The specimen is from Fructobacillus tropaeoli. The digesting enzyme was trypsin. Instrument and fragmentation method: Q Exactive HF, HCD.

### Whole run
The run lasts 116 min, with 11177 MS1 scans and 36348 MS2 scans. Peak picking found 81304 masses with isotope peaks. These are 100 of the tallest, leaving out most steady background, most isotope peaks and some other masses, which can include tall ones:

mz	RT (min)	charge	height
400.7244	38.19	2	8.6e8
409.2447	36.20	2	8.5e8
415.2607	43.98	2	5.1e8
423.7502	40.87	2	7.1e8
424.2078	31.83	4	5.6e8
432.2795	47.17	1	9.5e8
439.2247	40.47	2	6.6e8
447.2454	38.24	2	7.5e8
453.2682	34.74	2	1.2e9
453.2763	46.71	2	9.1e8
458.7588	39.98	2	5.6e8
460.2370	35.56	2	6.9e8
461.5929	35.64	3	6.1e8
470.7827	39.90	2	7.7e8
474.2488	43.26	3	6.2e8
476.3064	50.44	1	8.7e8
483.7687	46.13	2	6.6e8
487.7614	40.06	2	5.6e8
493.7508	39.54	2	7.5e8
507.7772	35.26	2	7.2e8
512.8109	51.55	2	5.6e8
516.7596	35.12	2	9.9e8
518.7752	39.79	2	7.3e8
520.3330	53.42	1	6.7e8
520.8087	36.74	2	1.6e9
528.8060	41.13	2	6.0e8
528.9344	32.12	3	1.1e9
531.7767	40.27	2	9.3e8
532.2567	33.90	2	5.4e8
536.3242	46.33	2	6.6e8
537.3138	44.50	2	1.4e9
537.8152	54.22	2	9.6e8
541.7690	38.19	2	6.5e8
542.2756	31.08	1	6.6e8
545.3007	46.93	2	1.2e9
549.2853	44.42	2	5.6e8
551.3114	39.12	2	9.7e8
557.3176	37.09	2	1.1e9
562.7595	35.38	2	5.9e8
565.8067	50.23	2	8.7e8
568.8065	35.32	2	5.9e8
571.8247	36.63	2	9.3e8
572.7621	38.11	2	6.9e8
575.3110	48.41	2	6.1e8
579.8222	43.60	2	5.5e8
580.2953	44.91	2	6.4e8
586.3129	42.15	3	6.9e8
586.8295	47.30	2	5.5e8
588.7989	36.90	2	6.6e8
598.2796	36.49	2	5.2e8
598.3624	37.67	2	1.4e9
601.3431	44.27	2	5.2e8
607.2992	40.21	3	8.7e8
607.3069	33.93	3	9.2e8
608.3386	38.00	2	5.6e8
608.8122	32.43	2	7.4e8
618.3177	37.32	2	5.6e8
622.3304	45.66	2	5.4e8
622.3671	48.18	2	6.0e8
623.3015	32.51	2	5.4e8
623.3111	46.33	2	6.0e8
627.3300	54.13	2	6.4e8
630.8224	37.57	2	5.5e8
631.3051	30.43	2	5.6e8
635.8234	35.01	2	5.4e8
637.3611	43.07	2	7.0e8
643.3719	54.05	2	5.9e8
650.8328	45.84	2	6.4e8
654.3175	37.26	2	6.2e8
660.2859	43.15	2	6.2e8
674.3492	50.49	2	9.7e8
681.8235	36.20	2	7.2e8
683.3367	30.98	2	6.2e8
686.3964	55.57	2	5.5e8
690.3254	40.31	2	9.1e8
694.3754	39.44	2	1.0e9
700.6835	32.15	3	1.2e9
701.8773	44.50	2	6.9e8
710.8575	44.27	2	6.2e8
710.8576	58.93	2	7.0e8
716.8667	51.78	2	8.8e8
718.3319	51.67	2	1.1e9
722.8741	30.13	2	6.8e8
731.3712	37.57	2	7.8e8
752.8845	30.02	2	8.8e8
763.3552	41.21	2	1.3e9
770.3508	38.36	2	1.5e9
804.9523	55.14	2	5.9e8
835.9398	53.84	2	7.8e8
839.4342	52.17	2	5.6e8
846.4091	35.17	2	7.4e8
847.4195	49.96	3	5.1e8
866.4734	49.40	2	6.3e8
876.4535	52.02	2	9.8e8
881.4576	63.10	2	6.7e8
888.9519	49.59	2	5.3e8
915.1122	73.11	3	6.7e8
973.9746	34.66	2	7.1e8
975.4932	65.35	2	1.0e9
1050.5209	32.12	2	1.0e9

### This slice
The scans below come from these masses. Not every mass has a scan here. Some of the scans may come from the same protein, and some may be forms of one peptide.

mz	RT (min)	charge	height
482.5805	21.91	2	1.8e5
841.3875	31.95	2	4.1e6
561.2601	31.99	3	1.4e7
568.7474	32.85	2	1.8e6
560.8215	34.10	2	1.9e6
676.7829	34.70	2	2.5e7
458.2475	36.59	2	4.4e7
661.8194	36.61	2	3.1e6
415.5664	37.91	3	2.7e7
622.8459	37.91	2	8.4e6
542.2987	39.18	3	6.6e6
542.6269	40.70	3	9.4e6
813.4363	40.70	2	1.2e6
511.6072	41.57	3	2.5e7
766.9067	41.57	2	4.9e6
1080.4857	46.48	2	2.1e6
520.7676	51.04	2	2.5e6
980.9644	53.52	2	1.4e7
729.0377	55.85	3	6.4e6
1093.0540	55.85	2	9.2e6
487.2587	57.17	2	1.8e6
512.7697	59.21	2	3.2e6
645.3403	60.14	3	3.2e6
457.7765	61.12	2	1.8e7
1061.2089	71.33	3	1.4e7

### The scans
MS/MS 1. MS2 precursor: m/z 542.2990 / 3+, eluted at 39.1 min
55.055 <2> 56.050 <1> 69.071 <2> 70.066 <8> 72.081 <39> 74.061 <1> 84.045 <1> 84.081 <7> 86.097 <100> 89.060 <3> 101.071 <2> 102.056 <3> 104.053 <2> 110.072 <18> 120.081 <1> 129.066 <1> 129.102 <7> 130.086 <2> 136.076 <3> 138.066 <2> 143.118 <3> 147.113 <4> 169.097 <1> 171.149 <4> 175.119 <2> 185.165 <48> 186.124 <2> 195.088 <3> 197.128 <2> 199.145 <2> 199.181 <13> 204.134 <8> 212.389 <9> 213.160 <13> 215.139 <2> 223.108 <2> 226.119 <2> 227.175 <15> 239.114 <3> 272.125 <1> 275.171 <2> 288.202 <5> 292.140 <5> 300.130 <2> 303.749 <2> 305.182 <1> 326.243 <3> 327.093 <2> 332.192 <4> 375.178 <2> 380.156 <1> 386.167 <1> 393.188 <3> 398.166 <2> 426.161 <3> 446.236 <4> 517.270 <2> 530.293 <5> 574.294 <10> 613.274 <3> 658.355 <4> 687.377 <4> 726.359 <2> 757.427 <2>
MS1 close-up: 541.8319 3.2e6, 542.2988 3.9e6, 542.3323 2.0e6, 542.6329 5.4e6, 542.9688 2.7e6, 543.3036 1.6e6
Peaks accounted for:
m/z 147.113: y1 +K
m/z 74.061: y1++
m/z 204.134: y2 +G
m/z 275.171: y3 +A
m/z 332.192: y4 +G
m/z 446.236: y5 +N
m/z 517.270: y6 +A
m/z 574.294: y7 +G
m/z 687.377: y8 +I
m/z 213.160: b2 +LV
m/z 129.102: y1-H2O
m/z 130.086: y1-NH3
m/z 186.124: y2-H2O
m/z 185.165: a2
m/z 101.071: internal-GA-CO
m/z 129.066: internal-GA
m/z 195.088: internal-GH
m/z 197.128: internal-VP
m/z 239.114: internal-HT
m/z 292.140: internal-PGH
m/z 300.130: internal-GANG
m/z 393.188: internal-PGHT
m/z 613.274: internal-PGHTYG
m/z 70.066: immonium P
m/z 72.081: immonium V
m/z 84.081: immonium K-NH3
m/z 86.097: immonium L/I
m/z 110.072: immonium H
m/z 136.076: immonium Y
Peptide call: LVPGHTYGIIGANGAGK
Probability: 99%
From: ABC transporter ATP-binding protein (FTRO_0020810, A0A3F3GZG7)
Probably co-isolated: ILVVGAPQTGK (2+), giving b2 227.175, y3 305.182, b3 326.243, y5 530.293, y7 658.355

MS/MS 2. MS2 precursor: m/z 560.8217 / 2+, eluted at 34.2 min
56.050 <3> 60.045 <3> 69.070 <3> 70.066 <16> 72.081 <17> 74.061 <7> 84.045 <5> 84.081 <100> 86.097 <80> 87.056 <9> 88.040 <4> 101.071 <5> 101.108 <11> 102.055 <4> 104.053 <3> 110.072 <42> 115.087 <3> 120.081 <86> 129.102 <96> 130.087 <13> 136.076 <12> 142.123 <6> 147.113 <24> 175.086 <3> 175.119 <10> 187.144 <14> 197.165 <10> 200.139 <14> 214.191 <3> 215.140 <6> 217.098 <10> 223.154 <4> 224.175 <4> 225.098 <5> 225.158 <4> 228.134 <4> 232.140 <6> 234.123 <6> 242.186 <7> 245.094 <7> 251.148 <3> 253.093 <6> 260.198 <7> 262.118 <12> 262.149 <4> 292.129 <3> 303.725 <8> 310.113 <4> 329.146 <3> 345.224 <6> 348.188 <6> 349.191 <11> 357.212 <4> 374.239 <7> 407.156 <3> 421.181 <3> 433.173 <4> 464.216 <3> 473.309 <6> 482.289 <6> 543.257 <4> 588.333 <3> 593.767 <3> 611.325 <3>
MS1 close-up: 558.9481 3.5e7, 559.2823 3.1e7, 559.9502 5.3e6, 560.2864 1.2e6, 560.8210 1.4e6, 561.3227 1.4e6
Peaks accounted for:
m/z 147.113: y1 +K
m/z 260.198: y2 +L
m/z 374.239: y3 +N
m/z 473.309: y4 +V
m/z 588.333: y5 +D
m/z 242.186: b2 +KL
m/z 129.102: y1-H2O
m/z 130.087: y1-NH3
m/z 357.212: y3-NH3
m/z 224.175: b2-H2O
m/z 225.158: b2-NH3
m/z 101.108: a1
m/z 214.191: a2
m/z 329.146: internal-DVN
m/z 407.156: internal-YQD
m/z 72.081: immonium V
m/z 84.045: immonium Q-NH3
m/z 84.081: immonium K-NH3
m/z 86.097: immonium L/I
m/z 87.056: immonium N
m/z 88.040: immonium D
m/z 101.071: immonium Q
m/z 136.076: immonium Y
Peptide call: KLYQDVNLK
Probability: 99%
From: ABC transporter ATP-binding protein (FTRO_0020810, A0A3F3GZG7)

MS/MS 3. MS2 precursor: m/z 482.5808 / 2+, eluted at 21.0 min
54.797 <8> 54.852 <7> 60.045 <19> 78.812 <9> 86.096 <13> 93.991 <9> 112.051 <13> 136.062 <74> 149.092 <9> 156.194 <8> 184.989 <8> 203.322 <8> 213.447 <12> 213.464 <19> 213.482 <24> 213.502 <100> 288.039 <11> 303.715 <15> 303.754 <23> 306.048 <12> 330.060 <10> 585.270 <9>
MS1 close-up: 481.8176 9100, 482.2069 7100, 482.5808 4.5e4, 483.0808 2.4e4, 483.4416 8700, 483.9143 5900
Peaks accounted for: none
Peptide call: not identified

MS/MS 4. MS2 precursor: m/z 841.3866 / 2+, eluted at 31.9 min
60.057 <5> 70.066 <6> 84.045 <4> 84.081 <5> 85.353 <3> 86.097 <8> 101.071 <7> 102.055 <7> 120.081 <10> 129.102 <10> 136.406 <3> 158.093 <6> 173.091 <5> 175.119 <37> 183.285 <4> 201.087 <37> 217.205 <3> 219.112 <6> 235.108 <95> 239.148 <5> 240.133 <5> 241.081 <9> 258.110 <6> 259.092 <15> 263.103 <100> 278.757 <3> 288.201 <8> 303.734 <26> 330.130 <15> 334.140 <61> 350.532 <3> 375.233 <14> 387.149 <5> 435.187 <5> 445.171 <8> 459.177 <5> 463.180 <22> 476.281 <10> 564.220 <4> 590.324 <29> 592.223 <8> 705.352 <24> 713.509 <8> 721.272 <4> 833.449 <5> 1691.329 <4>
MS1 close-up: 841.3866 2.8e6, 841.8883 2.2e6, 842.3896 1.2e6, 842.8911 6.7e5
Peaks accounted for:
m/z 175.119: y1 +R
m/z 288.201: y2 +L
m/z 375.233: y3 +S
m/z 476.281: y4 +T
m/z 590.324: y5 +N
m/z 705.352: y6 +D
m/z 833.449: y7 +K
m/z 263.103: b2 +DF
m/z 334.140: b3 +A
m/z 463.180: b4 +E
m/z 592.223: b5 +E
m/z 721.272: b6 +E
m/z 158.093: y1-NH3
m/z 445.171: b4-H2O
m/z 235.108: a2
m/z 435.187: a4
m/z 173.091: internal-AE-CO
m/z 201.087: internal-AE
m/z 219.112: internal-FA
m/z 241.081: internal-EE-H2O
m/z 258.110: internal-EQ
m/z 259.092: internal-EE
m/z 330.130: internal-AEE
m/z 387.149: internal-EEQ
m/z 84.045: immonium E-H2O
m/z 84.081: immonium K-NH3
m/z 86.097: immonium L/I
m/z 101.071: immonium Q
m/z 102.055: immonium E
m/z 120.081: immonium F
Peptide call: DFAEEEQKDNTSLR
Probability: 99%
From: ABC transporter ATP-binding protein (FTRO_0020810, A0A3F3GZG7)

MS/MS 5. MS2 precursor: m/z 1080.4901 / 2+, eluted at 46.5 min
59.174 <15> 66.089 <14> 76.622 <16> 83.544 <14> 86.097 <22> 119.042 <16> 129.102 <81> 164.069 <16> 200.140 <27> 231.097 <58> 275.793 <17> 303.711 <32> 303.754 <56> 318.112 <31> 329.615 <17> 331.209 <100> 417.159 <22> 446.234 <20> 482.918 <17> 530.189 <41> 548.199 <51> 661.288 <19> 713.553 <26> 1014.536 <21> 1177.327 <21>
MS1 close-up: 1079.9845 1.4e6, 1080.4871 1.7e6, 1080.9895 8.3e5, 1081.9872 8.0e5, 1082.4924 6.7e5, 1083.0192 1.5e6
Peaks accounted for:
m/z 331.209: y3 +GVR
m/z 446.234: y4 +D
m/z 231.097: b2 +TE
m/z 548.199: b5 +MDA
m/z 661.288: b6 +I
m/z 530.189: b5-H2O
m/z 200.140: internal-AK
m/z 318.112: internal-MDA
m/z 86.097: immonium L/I
Peptide call: TEMDAIYAKPDFSDEDGVR with an M+1 precursor
Probability: 85%
From: ABC transporter ATP-binding protein (FTRO_0020810, A0A3F3GZG7)

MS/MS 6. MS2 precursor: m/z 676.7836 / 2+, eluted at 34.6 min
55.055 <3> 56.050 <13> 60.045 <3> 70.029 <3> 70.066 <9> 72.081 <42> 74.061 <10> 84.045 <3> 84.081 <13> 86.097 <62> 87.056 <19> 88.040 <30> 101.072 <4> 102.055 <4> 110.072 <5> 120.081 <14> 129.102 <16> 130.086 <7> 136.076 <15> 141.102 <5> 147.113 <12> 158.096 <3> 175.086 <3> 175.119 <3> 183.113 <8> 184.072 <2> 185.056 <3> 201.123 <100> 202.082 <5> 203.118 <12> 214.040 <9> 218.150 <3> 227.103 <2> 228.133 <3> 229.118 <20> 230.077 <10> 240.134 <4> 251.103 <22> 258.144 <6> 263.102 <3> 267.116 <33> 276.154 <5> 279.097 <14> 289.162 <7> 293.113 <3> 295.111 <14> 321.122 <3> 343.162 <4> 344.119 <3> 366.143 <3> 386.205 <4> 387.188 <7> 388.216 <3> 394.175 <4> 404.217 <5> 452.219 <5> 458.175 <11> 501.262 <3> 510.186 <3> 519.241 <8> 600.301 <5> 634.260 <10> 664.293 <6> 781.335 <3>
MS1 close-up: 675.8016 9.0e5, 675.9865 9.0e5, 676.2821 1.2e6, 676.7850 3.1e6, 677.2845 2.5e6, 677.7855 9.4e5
Peaks accounted for:
m/z 147.113: y1 +K
m/z 276.154: y2 +E
m/z 404.217: y3 +Q
m/z 519.241: y4 +D
m/z 634.260: y5 +D
m/z 781.335: y6 +F
m/z 229.118: b2 +DL
m/z 343.162: b3 +N
m/z 129.102: y1-H2O
m/z 130.086: y1-NH3
m/z 258.144: y2-H2O
m/z 386.205: y3-H2O
m/z 387.188: y3-NH3
m/z 88.040: a1
m/z 201.123: a2
m/z 202.082: internal-ND-CO
m/z 228.133: internal-LN
m/z 230.077: internal-ND
m/z 263.102: internal-FD
m/z 344.119: internal-NDN
m/z 84.045: immonium E-H2O
m/z 84.081: immonium K-NH3
m/z 86.097: immonium L/I
m/z 87.056: immonium N
m/z 101.072: immonium Q
m/z 102.055: immonium E
m/z 120.081: immonium F
Peptide call: DLNDNFDDQEK
Probability: 99%
From: ABC transporter ATP-binding protein (FTRO_0020810, A0A3F3GZG7)

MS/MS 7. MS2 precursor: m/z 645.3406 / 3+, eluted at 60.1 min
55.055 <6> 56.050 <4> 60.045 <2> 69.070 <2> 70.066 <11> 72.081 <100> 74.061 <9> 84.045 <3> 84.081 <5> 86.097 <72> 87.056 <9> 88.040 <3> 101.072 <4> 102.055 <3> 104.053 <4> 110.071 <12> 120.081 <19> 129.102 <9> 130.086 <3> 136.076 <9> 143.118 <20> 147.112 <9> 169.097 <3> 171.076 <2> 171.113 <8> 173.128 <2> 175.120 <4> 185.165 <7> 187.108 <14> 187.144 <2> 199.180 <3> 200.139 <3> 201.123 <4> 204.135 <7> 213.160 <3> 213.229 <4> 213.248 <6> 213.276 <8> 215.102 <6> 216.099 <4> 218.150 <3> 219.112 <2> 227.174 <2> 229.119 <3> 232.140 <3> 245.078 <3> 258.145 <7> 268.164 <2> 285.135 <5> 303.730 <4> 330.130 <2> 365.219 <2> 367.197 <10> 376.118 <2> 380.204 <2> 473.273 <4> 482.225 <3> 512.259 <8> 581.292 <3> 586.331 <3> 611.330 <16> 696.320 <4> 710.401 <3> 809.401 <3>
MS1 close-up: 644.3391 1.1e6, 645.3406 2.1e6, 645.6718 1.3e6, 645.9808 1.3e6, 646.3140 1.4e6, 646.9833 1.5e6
Peaks accounted for:
m/z 147.112: y1 +K
m/z 74.061: y1++
m/z 204.135: y2 +G
m/z 367.197: y3 +Y
m/z 482.225: y4 +D
m/z 581.292: y5 +V
m/z 696.320: y6 +D
m/z 809.401: y7 +L
m/z 285.135: b2 +HF
m/z 512.259: b4 +LN
m/z 611.330: b5 +V
m/z 710.401: b6 +V
m/z 129.102: y1-H2O
m/z 130.086: y1-NH3
m/z 187.108: y2-NH3
m/z 380.204: b3-H2O
m/z 199.180: internal-IL-CO
m/z 201.123: internal-LD-CO
m/z 215.102: internal-DV
m/z 216.099: internal-TN
m/z 227.174: internal-IL
m/z 229.119: internal-LD
m/z 330.130: internal-DVD
m/z 60.045: immonium S
m/z 72.081: immonium V
m/z 84.081: immonium K-NH3
m/z 86.097: immonium L/I
m/z 87.056: immonium N
m/z 88.040: immonium D
m/z 110.071: immonium H
m/z 120.081: immonium F
m/z 136.076: immonium Y
Peptide call: HFLNVVSTNILDVDYGK
Probability: 99%
From: ABC transporter ATP-binding protein (FTRO_0020810, A0A3F3GZG7)

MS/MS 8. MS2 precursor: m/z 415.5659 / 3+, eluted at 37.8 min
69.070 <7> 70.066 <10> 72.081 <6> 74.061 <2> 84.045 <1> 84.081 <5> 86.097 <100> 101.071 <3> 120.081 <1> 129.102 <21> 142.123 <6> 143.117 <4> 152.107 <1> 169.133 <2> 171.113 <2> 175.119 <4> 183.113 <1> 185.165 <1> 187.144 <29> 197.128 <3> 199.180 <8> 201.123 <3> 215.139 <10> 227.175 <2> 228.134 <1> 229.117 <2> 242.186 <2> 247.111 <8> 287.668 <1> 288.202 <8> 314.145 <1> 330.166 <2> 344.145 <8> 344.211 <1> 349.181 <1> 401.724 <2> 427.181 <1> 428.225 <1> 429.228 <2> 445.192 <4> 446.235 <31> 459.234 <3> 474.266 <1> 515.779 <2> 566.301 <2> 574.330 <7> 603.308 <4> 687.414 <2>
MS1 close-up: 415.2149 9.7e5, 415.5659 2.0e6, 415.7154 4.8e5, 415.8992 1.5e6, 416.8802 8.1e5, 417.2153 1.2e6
Peaks accounted for:
m/z 175.119: y1 +R
m/z 349.181: y3 +SS
m/z 446.235: y4 +P
m/z 574.330: y5 +K
m/z 287.668: y5++
m/z 687.414: y6 +I
m/z 344.211: y6++
m/z 401.724: y7++ +D
m/z 459.234: y8++ +D
m/z 515.779: y9++ +L
m/z 566.301: y10++ +T
m/z 215.139: b2 +IT
m/z 428.225: y4-H2O
m/z 197.128: b2-H2O
m/z 187.144: a2
m/z 201.123: internal-LD-CO
m/z 229.117: internal-LD
m/z 242.186: internal-IK
m/z 330.166: internal-TLD
m/z 344.145: internal-LDD
m/z 445.192: internal-TLDD
m/z 70.066: immonium P
m/z 74.061: immonium T
m/z 84.081: immonium K-NH3
m/z 86.097: immonium L/I
Peptide call: ITLDDIKPSSR
Probability: 99%
From: ABC transporter ATP-binding protein (FTRO_0020810, A0A3F3GZG7)

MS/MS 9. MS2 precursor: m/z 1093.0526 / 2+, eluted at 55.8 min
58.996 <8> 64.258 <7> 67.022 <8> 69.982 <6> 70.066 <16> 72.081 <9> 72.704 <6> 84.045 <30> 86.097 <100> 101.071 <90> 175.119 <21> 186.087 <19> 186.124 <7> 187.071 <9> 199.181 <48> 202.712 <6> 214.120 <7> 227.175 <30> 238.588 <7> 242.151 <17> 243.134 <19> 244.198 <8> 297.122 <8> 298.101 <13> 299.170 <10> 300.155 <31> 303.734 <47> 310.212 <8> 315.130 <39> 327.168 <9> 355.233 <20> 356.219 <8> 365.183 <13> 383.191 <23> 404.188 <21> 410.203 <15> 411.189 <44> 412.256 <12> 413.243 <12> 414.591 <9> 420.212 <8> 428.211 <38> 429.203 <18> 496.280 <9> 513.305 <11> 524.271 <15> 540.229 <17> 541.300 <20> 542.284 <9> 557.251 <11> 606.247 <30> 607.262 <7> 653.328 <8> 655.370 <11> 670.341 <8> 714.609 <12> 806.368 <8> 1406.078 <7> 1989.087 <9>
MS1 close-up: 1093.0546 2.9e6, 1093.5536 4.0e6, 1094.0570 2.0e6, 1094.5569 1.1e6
Peaks accounted for:
m/z 175.119: y1 +R
m/z 404.188: y3 +ND
m/z 606.247: y5 +SD
m/z 806.368: y7 +SI
m/z 227.175: b2 +LL
m/z 355.233: b3 +Q
m/z 412.256: b4 +G
m/z 541.300: b5 +E
m/z 524.271: b5-NH3
m/z 199.181: a2
m/z 513.305: a5
m/z 297.122: internal-QGE-H2O
m/z 299.170: internal-LQG
m/z 300.155: internal-GEL
m/z 315.130: internal-QGE
m/z 428.211: internal-LQGE
m/z 70.066: immonium P
m/z 72.081: immonium V
m/z 84.045: immonium E-H2O
m/z 86.097: immonium L/I
m/z 101.071: immonium Q
Peptide call: LLQGELEPTEGVISISDNDR
Probability: 90%
From: ABC transporter ATP-binding protein (FTRO_0020810, A0A3F3GZG7)

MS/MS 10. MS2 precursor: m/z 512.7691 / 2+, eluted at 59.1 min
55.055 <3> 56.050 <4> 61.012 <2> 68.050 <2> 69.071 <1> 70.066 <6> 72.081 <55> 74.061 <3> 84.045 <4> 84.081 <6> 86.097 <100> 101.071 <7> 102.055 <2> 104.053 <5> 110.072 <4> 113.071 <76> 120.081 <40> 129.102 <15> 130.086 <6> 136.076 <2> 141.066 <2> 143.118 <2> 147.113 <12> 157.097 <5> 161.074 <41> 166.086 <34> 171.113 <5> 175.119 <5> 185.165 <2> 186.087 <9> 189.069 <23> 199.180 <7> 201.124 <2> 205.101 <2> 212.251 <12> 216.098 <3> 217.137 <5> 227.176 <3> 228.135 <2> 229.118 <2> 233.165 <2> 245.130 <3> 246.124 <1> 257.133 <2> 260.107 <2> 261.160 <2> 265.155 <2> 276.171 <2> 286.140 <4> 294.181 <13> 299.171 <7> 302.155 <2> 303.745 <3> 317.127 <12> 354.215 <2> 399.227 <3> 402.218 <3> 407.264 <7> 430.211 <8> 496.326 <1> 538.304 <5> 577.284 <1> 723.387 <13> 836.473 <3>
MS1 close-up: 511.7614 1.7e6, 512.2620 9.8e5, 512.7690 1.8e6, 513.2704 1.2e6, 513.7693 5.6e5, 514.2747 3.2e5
Peaks accounted for:
m/z 147.113: y1 +K
m/z 294.181: y2 +F
m/z 407.264: y3 +L
m/z 538.304: y4 +M
m/z 723.387: y6 +GQ
m/z 836.473: y7 +L
m/z 189.069: b2 +GM
m/z 302.155: b3 +L
m/z 129.102: y1-H2O
m/z 130.086: y1-NH3
m/z 276.171: y2-H2O
m/z 161.074: a2
m/z 143.118: internal-LG-CO
m/z 171.113: internal-LG
m/z 186.087: internal-GQ
m/z 217.137: internal-ML-CO
m/z 233.165: internal-LF-CO
m/z 245.130: internal-ML
m/z 260.107: internal-QM
m/z 261.160: internal-LF
m/z 299.171: internal-LGQ
m/z 317.127: internal-GQM
m/z 430.211: internal-MLGQ
m/z 84.045: immonium Q-NH3
m/z 84.081: immonium K-NH3
m/z 86.097: immonium L/I
m/z 101.071: immonium Q
m/z 104.053: immonium M
m/z 120.081: immonium F
Peptide call: GMLGQMLFK
Probability: 99%
From: ABC transporter ATP-binding protein (FTRO_0020810, A0A3F3GZG7)

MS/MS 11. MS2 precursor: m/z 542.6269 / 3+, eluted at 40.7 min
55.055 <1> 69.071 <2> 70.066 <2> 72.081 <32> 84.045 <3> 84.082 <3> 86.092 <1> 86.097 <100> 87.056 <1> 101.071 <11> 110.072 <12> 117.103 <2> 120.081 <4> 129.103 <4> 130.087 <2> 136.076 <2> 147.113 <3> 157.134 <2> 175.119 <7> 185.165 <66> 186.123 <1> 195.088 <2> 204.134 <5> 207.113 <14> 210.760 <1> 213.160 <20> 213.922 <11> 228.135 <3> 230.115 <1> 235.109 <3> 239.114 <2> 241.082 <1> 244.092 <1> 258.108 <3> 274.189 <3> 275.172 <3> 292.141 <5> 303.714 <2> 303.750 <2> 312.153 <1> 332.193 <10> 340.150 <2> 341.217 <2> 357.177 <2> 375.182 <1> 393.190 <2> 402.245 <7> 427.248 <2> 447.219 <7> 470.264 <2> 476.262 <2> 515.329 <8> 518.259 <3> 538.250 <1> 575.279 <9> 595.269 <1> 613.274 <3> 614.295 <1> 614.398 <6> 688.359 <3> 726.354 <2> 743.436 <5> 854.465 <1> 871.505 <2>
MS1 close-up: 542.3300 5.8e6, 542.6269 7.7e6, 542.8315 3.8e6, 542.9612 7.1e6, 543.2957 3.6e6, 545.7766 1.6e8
Relative to scan 1, the neutral mass is about 0.98 Da heavier. The peaks in common include scan 1's b2, y1, y2, y3 and y4. Moved by the same mass: that scan's y5 to 447.219, y6 to 518.259, y7 to 575.279, y8 to 688.359.
Peaks accounted for:
m/z 147.113: y1 +K
m/z 204.134: y2 +G
m/z 275.172: y3 +A
m/z 332.193: y4 +G
m/z 447.219: y5 +N[Deamidated]
m/z 518.259: y6 +A
m/z 575.279: y7 +G
m/z 688.359: y8 +I
m/z 213.160: b2 +LV
m/z 129.103: y1-H2O
m/z 130.087: y1-NH3
m/z 186.123: y2-H2O
m/z 185.165: a2
m/z 195.088: internal-GH
m/z 239.114: internal-HT
m/z 244.092: internal-GAN[Deamidated]
m/z 292.141: internal-PGH
m/z 341.217: internal-GIIG
m/z 357.177: internal-IGAN[Deamidated]
m/z 393.190: internal-PGHT
m/z 613.274: internal-PGHTYG
m/z 70.066: immonium P
m/z 72.081: immonium V
m/z 84.082: immonium K-NH3
m/z 86.097: immonium L/I
m/z 110.072: immonium H
m/z 136.076: immonium Y
Peptide call: LVPGHTYGIIGAN[Deamidated]GAGK
Probability: 99%
From: ABC transporter ATP-binding protein (FTRO_0020810, A0A3F3GZG7)

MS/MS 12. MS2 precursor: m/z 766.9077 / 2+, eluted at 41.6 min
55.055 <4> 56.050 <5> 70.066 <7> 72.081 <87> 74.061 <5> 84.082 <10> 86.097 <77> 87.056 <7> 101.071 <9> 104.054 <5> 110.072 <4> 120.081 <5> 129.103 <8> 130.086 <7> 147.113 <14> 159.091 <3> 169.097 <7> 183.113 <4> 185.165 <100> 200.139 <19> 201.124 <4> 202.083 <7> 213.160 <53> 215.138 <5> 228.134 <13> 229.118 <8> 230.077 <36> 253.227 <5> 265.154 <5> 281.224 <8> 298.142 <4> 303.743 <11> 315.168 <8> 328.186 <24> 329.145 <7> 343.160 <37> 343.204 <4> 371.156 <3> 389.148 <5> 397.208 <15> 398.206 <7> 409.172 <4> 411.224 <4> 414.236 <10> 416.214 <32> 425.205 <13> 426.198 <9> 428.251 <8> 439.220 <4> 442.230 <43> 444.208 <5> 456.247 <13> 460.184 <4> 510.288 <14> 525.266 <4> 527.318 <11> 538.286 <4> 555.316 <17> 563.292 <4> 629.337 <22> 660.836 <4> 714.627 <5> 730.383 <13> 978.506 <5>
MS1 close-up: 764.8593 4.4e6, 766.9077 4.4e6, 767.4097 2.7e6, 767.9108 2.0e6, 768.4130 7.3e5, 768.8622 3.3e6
Peaks accounted for:
m/z 147.113: y1 +K
m/z 416.214: y4 +PGD
m/z 629.337: y6 +GR
m/z 730.383: y7 +T
m/z 978.506: y9 +TF
m/z 660.836: y12++ +DNI
m/z 213.160: b2 +VL
m/z 328.186: b3 +D
m/z 442.230: b4 +N
m/z 555.316: b5 +I
m/z 129.103: y1-H2O
m/z 130.086: y1-NH3
m/z 398.206: y4-H2O
m/z 425.205: b4-NH3
m/z 538.286: b5-NH3
m/z 185.165: a2
m/z 414.236: a4
m/z 527.318: a5
m/z 200.139: internal-NI-CO
m/z 201.124: internal-LD-CO
m/z 202.083: internal-DN-CO
m/z 215.138: internal-IT
m/z 228.134: internal-NI
m/z 229.118: internal-LD
m/z 230.077: internal-DN
m/z 343.160: internal-LDN
m/z 444.208: internal-DNIT
m/z 456.247: internal-LDNI
m/z 70.066: immonium P
m/z 72.081: immonium V
m/z 74.061: immonium T
m/z 84.082: immonium K-NH3
m/z 86.097: immonium L/I
m/z 87.056: immonium N
m/z 120.081: immonium F
Peptide call: VLDNITFTGRPGDK
Probability: 99%
From: ABC transporter ATP-binding protein (FTRO_0020810, A0A3F3GZG7)

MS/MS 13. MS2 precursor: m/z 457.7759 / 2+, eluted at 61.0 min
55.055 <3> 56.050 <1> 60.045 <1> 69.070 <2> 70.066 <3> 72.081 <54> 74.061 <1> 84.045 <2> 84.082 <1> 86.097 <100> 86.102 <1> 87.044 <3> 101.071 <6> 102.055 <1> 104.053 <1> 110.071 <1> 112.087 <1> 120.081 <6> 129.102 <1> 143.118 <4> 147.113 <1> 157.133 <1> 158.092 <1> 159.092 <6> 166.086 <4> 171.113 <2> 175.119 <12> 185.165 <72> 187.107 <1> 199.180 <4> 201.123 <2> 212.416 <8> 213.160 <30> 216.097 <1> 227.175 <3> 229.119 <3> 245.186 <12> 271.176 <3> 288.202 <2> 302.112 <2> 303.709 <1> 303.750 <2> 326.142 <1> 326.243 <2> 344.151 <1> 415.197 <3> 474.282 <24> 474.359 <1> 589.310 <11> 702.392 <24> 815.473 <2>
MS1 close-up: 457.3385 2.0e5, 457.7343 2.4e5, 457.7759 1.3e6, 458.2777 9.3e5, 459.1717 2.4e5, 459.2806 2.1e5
Peaks accounted for:
m/z 175.119: y1 +R
m/z 288.202: y2 +L
m/z 474.282: y3 +W
m/z 589.310: y4 +D
m/z 702.392: y5 +L
m/z 815.473: y6 +I
m/z 213.160: b2 +VI
m/z 326.243: b3 +L
m/z 158.092: y1-NH3
m/z 271.176: y2-NH3
m/z 185.165: a2
m/z 199.180: internal-IL-CO
m/z 201.123: internal-LD-CO
m/z 227.175: internal-IL
m/z 229.119: internal-LD
m/z 302.112: internal-DW
m/z 415.197: internal-LDW
m/z 72.081: immonium V
m/z 86.097: immonium L/I
m/z 112.087: immonium R-NH3
m/z 159.092: immonium W
Peptide call: VILDWLR
Probability: 99%
From: ABC transporter ATP-binding protein (FTRO_0020810, A0A3F3GZG7)

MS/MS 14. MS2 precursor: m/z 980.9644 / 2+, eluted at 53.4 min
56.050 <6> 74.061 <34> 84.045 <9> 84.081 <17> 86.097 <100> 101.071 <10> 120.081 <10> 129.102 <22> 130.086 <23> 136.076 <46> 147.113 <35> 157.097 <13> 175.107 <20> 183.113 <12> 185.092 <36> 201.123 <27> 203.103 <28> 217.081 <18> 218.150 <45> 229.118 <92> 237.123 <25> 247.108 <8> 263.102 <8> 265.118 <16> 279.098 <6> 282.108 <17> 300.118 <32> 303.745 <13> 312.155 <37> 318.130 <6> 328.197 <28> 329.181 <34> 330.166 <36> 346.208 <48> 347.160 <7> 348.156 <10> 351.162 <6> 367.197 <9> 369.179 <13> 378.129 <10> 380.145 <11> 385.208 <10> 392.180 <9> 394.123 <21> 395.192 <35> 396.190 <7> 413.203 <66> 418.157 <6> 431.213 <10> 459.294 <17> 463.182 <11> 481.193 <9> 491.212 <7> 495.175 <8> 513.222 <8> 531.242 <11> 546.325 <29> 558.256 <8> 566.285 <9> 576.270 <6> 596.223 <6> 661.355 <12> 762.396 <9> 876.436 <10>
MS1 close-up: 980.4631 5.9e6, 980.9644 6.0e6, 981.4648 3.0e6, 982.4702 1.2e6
Peaks accounted for:
m/z 147.113: y1 +K
m/z 218.150: y2 +A
m/z 346.208: y3 +Q
m/z 459.294: y4 +I
m/z 546.325: y5 +S
m/z 661.355: y6 +D
m/z 762.396: y7 +T
m/z 876.436: y8 +N
m/z 229.118: b2 +LD
m/z 330.166: b3 +T
m/z 431.213: b4 +T
m/z 129.102: y1-H2O
m/z 130.086: y1-NH3
m/z 328.197: y3-H2O
m/z 329.181: y3-NH3
m/z 312.155: b3-H2O
m/z 413.203: b4-H2O
m/z 576.270: b5-H2O
m/z 201.123: a2
m/z 175.107: internal-TT-CO
m/z 185.092: internal-TT-H2O
m/z 203.103: internal-TT
m/z 217.081: internal-DT
m/z 237.123: internal-TY-CO
m/z 247.108: internal-TY-H2O
m/z 263.102: internal-DF
m/z 265.118: internal-TY
m/z 279.098: internal-YD
m/z 300.118: internal-DTT-H2O
m/z 318.130: internal-DTT
m/z 378.129: internal-DDF
m/z 380.145: internal-TYD
m/z 394.123: internal-YDD
m/z 418.157: internal-NTDS
m/z 481.193: internal-DTTY
m/z 491.212: internal-DDFI
m/z 495.175: internal-TYDD
m/z 74.061: immonium T
m/z 84.045: immonium Q-NH3
m/z 84.081: immonium K-NH3
m/z 86.097: immonium L/I
m/z 101.071: immonium Q
m/z 120.081: immonium F
m/z 136.076: immonium Y
Peptide call: LDTTYDDFINTDSIQAK with an M+1 precursor
Probability: 99%
From: ABC transporter ATP-binding protein (FTRO_0020810, A0A3F3GZG7)

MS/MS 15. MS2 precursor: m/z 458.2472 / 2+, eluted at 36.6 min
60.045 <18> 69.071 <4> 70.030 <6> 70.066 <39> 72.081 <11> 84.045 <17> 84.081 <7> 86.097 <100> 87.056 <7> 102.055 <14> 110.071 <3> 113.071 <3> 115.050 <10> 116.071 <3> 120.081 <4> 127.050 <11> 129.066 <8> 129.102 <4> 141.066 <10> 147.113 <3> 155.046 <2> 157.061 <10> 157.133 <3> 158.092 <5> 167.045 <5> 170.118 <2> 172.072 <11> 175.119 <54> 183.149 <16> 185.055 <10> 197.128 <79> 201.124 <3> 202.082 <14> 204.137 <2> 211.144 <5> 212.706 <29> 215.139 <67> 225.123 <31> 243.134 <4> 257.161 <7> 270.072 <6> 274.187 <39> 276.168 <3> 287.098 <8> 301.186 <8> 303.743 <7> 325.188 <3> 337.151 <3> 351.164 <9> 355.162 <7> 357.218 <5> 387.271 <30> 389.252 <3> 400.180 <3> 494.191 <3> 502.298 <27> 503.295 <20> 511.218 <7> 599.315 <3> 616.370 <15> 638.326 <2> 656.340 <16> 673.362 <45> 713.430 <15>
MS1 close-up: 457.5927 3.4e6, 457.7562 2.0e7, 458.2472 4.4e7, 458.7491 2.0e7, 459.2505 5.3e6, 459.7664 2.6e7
Peaks accounted for:
m/z 175.119: y1 +R
m/z 274.187: y2 +V
m/z 387.271: y3 +L
m/z 502.298: y4 +D
m/z 673.362: y6 +GN
m/z 243.134: b2 +EL
m/z 158.092: y1-NH3
m/z 257.161: y2-NH3
m/z 599.315: y5-NH3
m/z 656.340: y6-NH3
m/z 225.123: b2-H2O
m/z 511.218: b5-H2O
m/z 102.055: a1
m/z 215.139: a2
m/z 172.072: internal-GN
m/z 287.098: internal-GND
m/z 400.180: internal-LGND
m/z 72.081: immonium V
m/z 84.045: immonium E-H2O
m/z 86.097: immonium L/I
m/z 87.056: immonium N
Peptide call: ELGNDLVR
Probability: 85%
From: ABC transporter ATP-binding protein (FTRO_0020810, A0A3F3GZG7)

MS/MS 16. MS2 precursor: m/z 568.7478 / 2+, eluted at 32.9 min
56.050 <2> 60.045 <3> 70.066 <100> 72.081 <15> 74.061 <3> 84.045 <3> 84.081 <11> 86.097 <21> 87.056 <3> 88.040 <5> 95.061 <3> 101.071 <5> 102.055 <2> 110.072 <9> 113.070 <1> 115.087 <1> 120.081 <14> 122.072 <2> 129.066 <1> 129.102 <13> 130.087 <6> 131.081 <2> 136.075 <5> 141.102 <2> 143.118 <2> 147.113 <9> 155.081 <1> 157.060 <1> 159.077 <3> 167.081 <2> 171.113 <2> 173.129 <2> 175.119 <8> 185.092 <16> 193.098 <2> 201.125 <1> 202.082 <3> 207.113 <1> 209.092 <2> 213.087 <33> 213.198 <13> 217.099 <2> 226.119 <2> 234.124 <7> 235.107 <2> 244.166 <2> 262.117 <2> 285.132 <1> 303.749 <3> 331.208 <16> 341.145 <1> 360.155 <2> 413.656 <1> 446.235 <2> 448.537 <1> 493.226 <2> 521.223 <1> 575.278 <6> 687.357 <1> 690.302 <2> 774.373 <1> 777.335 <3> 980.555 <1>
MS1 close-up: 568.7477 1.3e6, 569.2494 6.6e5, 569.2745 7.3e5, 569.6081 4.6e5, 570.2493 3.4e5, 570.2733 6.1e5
Peaks accounted for:
m/z 175.119: y1 +R
m/z 331.208: y3 +GV
m/z 446.235: y4 +D
m/z 575.278: y5 +E
m/z 690.302: y6 +D
m/z 777.335: y7 +S
m/z 213.087: b2 +PD
m/z 360.155: b3 +F
m/z 185.092: a2
m/z 207.113: internal-FS-CO
m/z 217.099: internal-FS-H2O
m/z 235.107: internal-FS
m/z 60.045: immonium S
m/z 70.066: immonium P
m/z 72.081: immonium V
m/z 84.045: immonium E-H2O
m/z 88.040: immonium D
m/z 102.055: immonium E
m/z 120.081: immonium F
Peptide call: PDFSDEDGVR
Probability: 99%
From: ABC transporter ATP-binding protein (FTRO_0020810, A0A3F3GZG7)

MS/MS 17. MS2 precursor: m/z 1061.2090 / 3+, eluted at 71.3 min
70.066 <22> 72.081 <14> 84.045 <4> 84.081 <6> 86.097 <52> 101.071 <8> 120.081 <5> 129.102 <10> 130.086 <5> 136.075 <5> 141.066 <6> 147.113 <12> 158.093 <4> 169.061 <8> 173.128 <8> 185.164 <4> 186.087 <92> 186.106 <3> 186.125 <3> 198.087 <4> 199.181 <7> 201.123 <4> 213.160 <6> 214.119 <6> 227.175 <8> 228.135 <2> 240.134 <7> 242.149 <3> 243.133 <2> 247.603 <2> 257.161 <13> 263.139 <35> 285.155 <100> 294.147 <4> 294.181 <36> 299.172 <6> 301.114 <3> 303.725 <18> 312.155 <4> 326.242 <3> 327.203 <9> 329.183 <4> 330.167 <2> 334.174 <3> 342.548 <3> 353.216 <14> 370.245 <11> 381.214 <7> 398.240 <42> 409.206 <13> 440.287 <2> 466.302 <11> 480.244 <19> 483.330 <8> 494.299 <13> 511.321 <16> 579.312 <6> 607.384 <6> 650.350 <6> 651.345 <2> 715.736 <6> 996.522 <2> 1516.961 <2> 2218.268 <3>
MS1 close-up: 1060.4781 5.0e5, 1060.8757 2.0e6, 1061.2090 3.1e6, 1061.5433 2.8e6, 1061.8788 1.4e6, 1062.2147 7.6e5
Peaks accounted for:
m/z 147.113: y1 +K
m/z 294.181: y2 +F
m/z 409.206: y3 +D
m/z 480.244: y4 +A
m/z 579.312: y5 +V
m/z 650.350: y6 +A
m/z 186.087: b2 +AN
m/z 285.155: b3 +V
m/z 398.240: b4 +L
m/z 511.321: b5 +L
m/z 129.102: y1-H2O
m/z 130.086: y1-NH3
m/z 169.061: b2-NH3
m/z 381.214: b4-NH3
m/z 494.299: b5-NH3
m/z 607.384: b6-NH3
m/z 158.093: a2
m/z 257.161: a3
m/z 370.245: a4
m/z 483.330: a5
m/z 173.128: internal-SI-CO
m/z 185.164: internal-VL-CO
m/z 186.125: internal-NV-CO
m/z 199.181: internal-LL-CO
m/z 201.123: internal-SI
m/z 213.160: internal-VL
m/z 214.119: internal-NV
m/z 227.175: internal-LL
m/z 228.135: internal-LN
m/z 242.149: internal-IQ
m/z 243.133: internal-LE
m/z 301.114: internal-NDA
m/z 312.155: internal-LES-H2O
m/z 326.242: internal-VLL
m/z 327.203: internal-NVL
m/z 329.183: internal-SIQ
m/z 330.167: internal-LES
m/z 440.287: internal-NVLL
m/z 70.066: immonium P
m/z 72.081: immonium V
m/z 84.045: immonium E-H2O
m/z 84.081: immonium K-NH3
m/z 86.097: immonium L/I
m/z 101.071: immonium Q
m/z 120.081: immonium F
Peptide call: ANVLLLDDPTNHLDLESIQSLNDAVADFK with an M+1 precursor
Probability: 85%
From: ABC transporter ATP-binding protein (FTRO_0020810, A0A3F3GZG7)

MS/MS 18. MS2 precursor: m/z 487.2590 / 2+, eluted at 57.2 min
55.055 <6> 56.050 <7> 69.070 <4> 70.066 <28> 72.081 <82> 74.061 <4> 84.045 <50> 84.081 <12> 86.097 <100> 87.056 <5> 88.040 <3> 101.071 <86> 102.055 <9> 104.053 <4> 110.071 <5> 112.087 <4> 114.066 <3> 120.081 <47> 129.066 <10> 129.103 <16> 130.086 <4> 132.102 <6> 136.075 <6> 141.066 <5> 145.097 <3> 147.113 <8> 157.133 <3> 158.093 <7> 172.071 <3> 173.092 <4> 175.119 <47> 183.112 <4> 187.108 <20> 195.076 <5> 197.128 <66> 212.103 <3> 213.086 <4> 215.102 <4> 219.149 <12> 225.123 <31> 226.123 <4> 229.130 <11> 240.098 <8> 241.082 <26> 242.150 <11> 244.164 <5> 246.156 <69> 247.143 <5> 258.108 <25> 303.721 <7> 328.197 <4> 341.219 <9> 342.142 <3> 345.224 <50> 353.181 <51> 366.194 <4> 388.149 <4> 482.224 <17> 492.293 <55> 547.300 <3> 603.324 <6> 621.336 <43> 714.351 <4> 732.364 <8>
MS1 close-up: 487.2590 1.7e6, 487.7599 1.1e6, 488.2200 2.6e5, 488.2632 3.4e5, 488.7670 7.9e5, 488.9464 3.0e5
Peaks accounted for:
m/z 175.119: y1 +R
m/z 246.156: y2 +A
m/z 345.224: y3 +V
m/z 492.293: y4 +F
m/z 621.336: y5 +E
m/z 225.123: b2 +[Gln->pyro-Glu]-QL
m/z 353.181: b3 +Q
m/z 482.224: b4 +E
m/z 158.093: y1-NH3
m/z 229.130: y2-NH3
m/z 328.197: y3-NH3
m/z 603.324: y5-H2O
m/z 732.364: y6-NH3
m/z 366.194: y6-H2O++
m/z 84.045: a1
m/z 197.128: a2
m/z 219.149: internal-FV-CO
m/z 240.098: internal-QE-H2O
m/z 242.150: internal-LQ
m/z 247.143: internal-FV
m/z 258.108: internal-QE
m/z 72.081: immonium V
m/z 86.097: immonium L/I
m/z 101.071: immonium Q
m/z 102.055: immonium E
m/z 112.087: immonium R-NH3
m/z 120.081: immonium F
Peptide call: [Gln->pyro-Glu]-QLQEFVAR
Probability: 99%
From: ABC transporter ATP-binding protein (FTRO_0020810, A0A3F3GZG7)

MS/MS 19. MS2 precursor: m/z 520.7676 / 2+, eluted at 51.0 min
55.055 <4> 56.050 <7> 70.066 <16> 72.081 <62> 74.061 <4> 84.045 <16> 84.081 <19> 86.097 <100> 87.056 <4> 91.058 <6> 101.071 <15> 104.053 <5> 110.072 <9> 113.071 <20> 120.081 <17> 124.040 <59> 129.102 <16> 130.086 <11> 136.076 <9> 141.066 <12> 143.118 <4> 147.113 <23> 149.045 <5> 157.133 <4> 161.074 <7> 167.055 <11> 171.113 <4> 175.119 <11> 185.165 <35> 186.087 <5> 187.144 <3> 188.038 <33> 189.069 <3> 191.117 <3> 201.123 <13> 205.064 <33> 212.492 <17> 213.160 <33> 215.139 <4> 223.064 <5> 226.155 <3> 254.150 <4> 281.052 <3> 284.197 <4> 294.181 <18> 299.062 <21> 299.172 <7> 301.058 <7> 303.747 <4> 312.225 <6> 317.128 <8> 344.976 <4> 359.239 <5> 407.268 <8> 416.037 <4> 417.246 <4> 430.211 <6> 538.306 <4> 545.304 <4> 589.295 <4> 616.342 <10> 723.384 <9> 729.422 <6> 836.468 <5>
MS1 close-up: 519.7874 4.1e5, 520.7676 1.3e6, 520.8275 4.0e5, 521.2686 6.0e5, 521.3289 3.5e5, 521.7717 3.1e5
Against scan 10, the neutral mass is about 16.00 Da heavier. Shared peaks include scan 10's y1, y2, y3, y4, y6 and y7. Shifted by that mass: that scan's b2 to 205.064.
Peaks accounted for:
m/z 147.113: y1 +K
m/z 294.181: y2 +F
m/z 407.268: y3 +L
m/z 538.306: y4 +M
m/z 723.384: y6 +GQ
m/z 836.468: y7 +L
m/z 205.064: b2 +GM[Oxidation]
m/z 129.102: y1-H2O
m/z 130.086: y1-NH3
m/z 141.066: b2-CH4SO
m/z 254.150: b3-CH4SO
m/z 299.172: internal-LGQ
m/z 317.128: internal-GQM
m/z 430.211: internal-LGQM
m/z 84.045: immonium Q-NH3
m/z 84.081: immonium K-NH3
m/z 86.097: immonium L/I
m/z 101.071: immonium Q
m/z 104.053: immonium M
m/z 120.081: immonium F
Peptide call: GM[Oxidation]LGQMLFK
Probability: 99%
From: ABC transporter ATP-binding protein (FTRO_0020810, A0A3F3GZG7)
Probably co-isolated: VLVIAADIAR (2+), giving y1 175.119, b2 213.160, y3 359.239, y5 545.304, y6 616.342, y7 729.422

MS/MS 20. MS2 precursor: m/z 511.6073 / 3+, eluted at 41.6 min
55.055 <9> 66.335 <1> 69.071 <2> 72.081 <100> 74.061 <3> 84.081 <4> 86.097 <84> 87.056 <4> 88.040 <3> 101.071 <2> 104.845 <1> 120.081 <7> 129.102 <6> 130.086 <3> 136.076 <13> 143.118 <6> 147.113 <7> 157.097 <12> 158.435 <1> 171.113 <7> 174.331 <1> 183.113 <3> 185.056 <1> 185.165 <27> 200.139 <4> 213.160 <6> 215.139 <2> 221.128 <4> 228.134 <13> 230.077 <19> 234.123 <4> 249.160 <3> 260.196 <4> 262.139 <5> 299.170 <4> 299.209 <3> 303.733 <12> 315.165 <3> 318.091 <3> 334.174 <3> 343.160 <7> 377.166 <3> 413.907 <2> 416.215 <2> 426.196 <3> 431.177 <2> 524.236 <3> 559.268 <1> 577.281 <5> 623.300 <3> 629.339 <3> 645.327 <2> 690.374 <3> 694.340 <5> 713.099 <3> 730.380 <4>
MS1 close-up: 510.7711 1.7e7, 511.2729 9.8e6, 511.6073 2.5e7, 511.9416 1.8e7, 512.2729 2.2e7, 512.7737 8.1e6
Same neutral mass as scan 12, at another charge and at about the same time. Recurring here: scan 12's b2, y1, y4, y6 and y7.
Peaks accounted for:
m/z 147.113: y1 +K
m/z 74.061: y1++
m/z 262.139: y2 +D
m/z 416.215: y4 +PG
m/z 629.339: y6 +GR
m/z 730.380: y7 +T
m/z 213.160: b2 +VL
m/z 129.102: y1-H2O
m/z 130.086: y1-NH3
m/z 185.165: a2
m/z 200.139: internal-NI-CO
m/z 215.139: internal-IT
m/z 228.134: internal-NI
m/z 230.077: internal-DN
m/z 343.160: internal-LDN
m/z 72.081: immonium V
m/z 84.081: immonium K-NH3
m/z 86.097: immonium L/I
m/z 87.056: immonium N
m/z 88.040: immonium D
m/z 120.081: immonium F
Peptide call: VLDNITFTGRPGDK
Probability: 90%
From: ABC transporter ATP-binding protein (FTRO_0020810, A0A3F3GZG7)

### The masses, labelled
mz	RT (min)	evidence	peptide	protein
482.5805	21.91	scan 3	not assigned	-
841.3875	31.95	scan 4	DFAEEEQKDNTSLR	ABC transporter ATP-binding protein (A0A3F3GZG7)
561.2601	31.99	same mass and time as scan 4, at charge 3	DFAEEEQKDNTSLR	ABC transporter ATP-binding protein (A0A3F3GZG7)
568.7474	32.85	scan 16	PDFSDEDGVR	ABC transporter ATP-binding protein (A0A3F3GZG7)
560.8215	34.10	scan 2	KLYQDVNLK	ABC transporter ATP-binding protein (A0A3F3GZG7)
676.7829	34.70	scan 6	DLNDNFDDQEK	ABC transporter ATP-binding protein (A0A3F3GZG7)
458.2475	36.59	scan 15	ELGNDLVR	ABC transporter ATP-binding protein (A0A3F3GZG7)
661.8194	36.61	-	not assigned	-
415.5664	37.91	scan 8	ITLDDIKPSSR	ABC transporter ATP-binding protein (A0A3F3GZG7)
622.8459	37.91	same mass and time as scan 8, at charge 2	ITLDDIKPSSR	ABC transporter ATP-binding protein (A0A3F3GZG7)
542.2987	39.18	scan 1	LVPGHTYGIIGANGAGK	ABC transporter ATP-binding protein (A0A3F3GZG7)
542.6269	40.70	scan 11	LVPGHTYGIIGAN[Deamidated]GAGK	ABC transporter ATP-binding protein (A0A3F3GZG7)
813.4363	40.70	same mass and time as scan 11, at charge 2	LVPGHTYGIIGAN[Deamidated]GAGK	ABC transporter ATP-binding protein (A0A3F3GZG7)
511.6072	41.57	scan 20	VLDNITFTGRPGDK	ABC transporter ATP-binding protein (A0A3F3GZG7)
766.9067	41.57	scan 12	VLDNITFTGRPGDK	ABC transporter ATP-binding protein (A0A3F3GZG7)
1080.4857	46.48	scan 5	TEMDAIYAKPDFSDEDGVR with an M+1 precursor	ABC transporter ATP-binding protein (A0A3F3GZG7)
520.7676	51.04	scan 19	GM[Oxidation]LGQMLFK	ABC transporter ATP-binding protein (A0A3F3GZG7)
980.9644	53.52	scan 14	LDTTYDDFINTDSIQAK with an M+1 precursor	ABC transporter ATP-binding protein (A0A3F3GZG7)
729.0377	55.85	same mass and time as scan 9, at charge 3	LLQGELEPTEGVISISDNDR	ABC transporter ATP-binding protein (A0A3F3GZG7)
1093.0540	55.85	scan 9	LLQGELEPTEGVISISDNDR	ABC transporter ATP-binding protein (A0A3F3GZG7)
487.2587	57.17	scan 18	[Gln->pyro-Glu]-QLQEFVAR	ABC transporter ATP-binding protein (A0A3F3GZG7)
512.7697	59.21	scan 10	GMLGQMLFK	ABC transporter ATP-binding protein (A0A3F3GZG7)
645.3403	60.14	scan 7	HFLNVVSTNILDVDYGK	ABC transporter ATP-binding protein (A0A3F3GZG7)
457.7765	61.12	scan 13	VILDWLR	ABC transporter ATP-binding protein (A0A3F3GZG7)
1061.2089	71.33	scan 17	ANVLLLDDPTNHLDLESIQSLNDAVADFK with an M+1 precursor	ABC transporter ATP-binding protein (A0A3F3GZG7)

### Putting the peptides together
- Scans 1, 2, 4, 5, 6, 7, 8, 9, 10, 11, 12, 13, 14, 15, 16, 17, 18, 19 and 20: 16 peptides of ABC transporter ATP-binding protein (FTRO_0020810, A0A3F3GZG7). These scans cover residues 15-40, 46-65, 97-115, 213-229, 264-271, 292-302, 314-321, 334-347, 390-430, 459-487 and 519-535 of its 541 residues.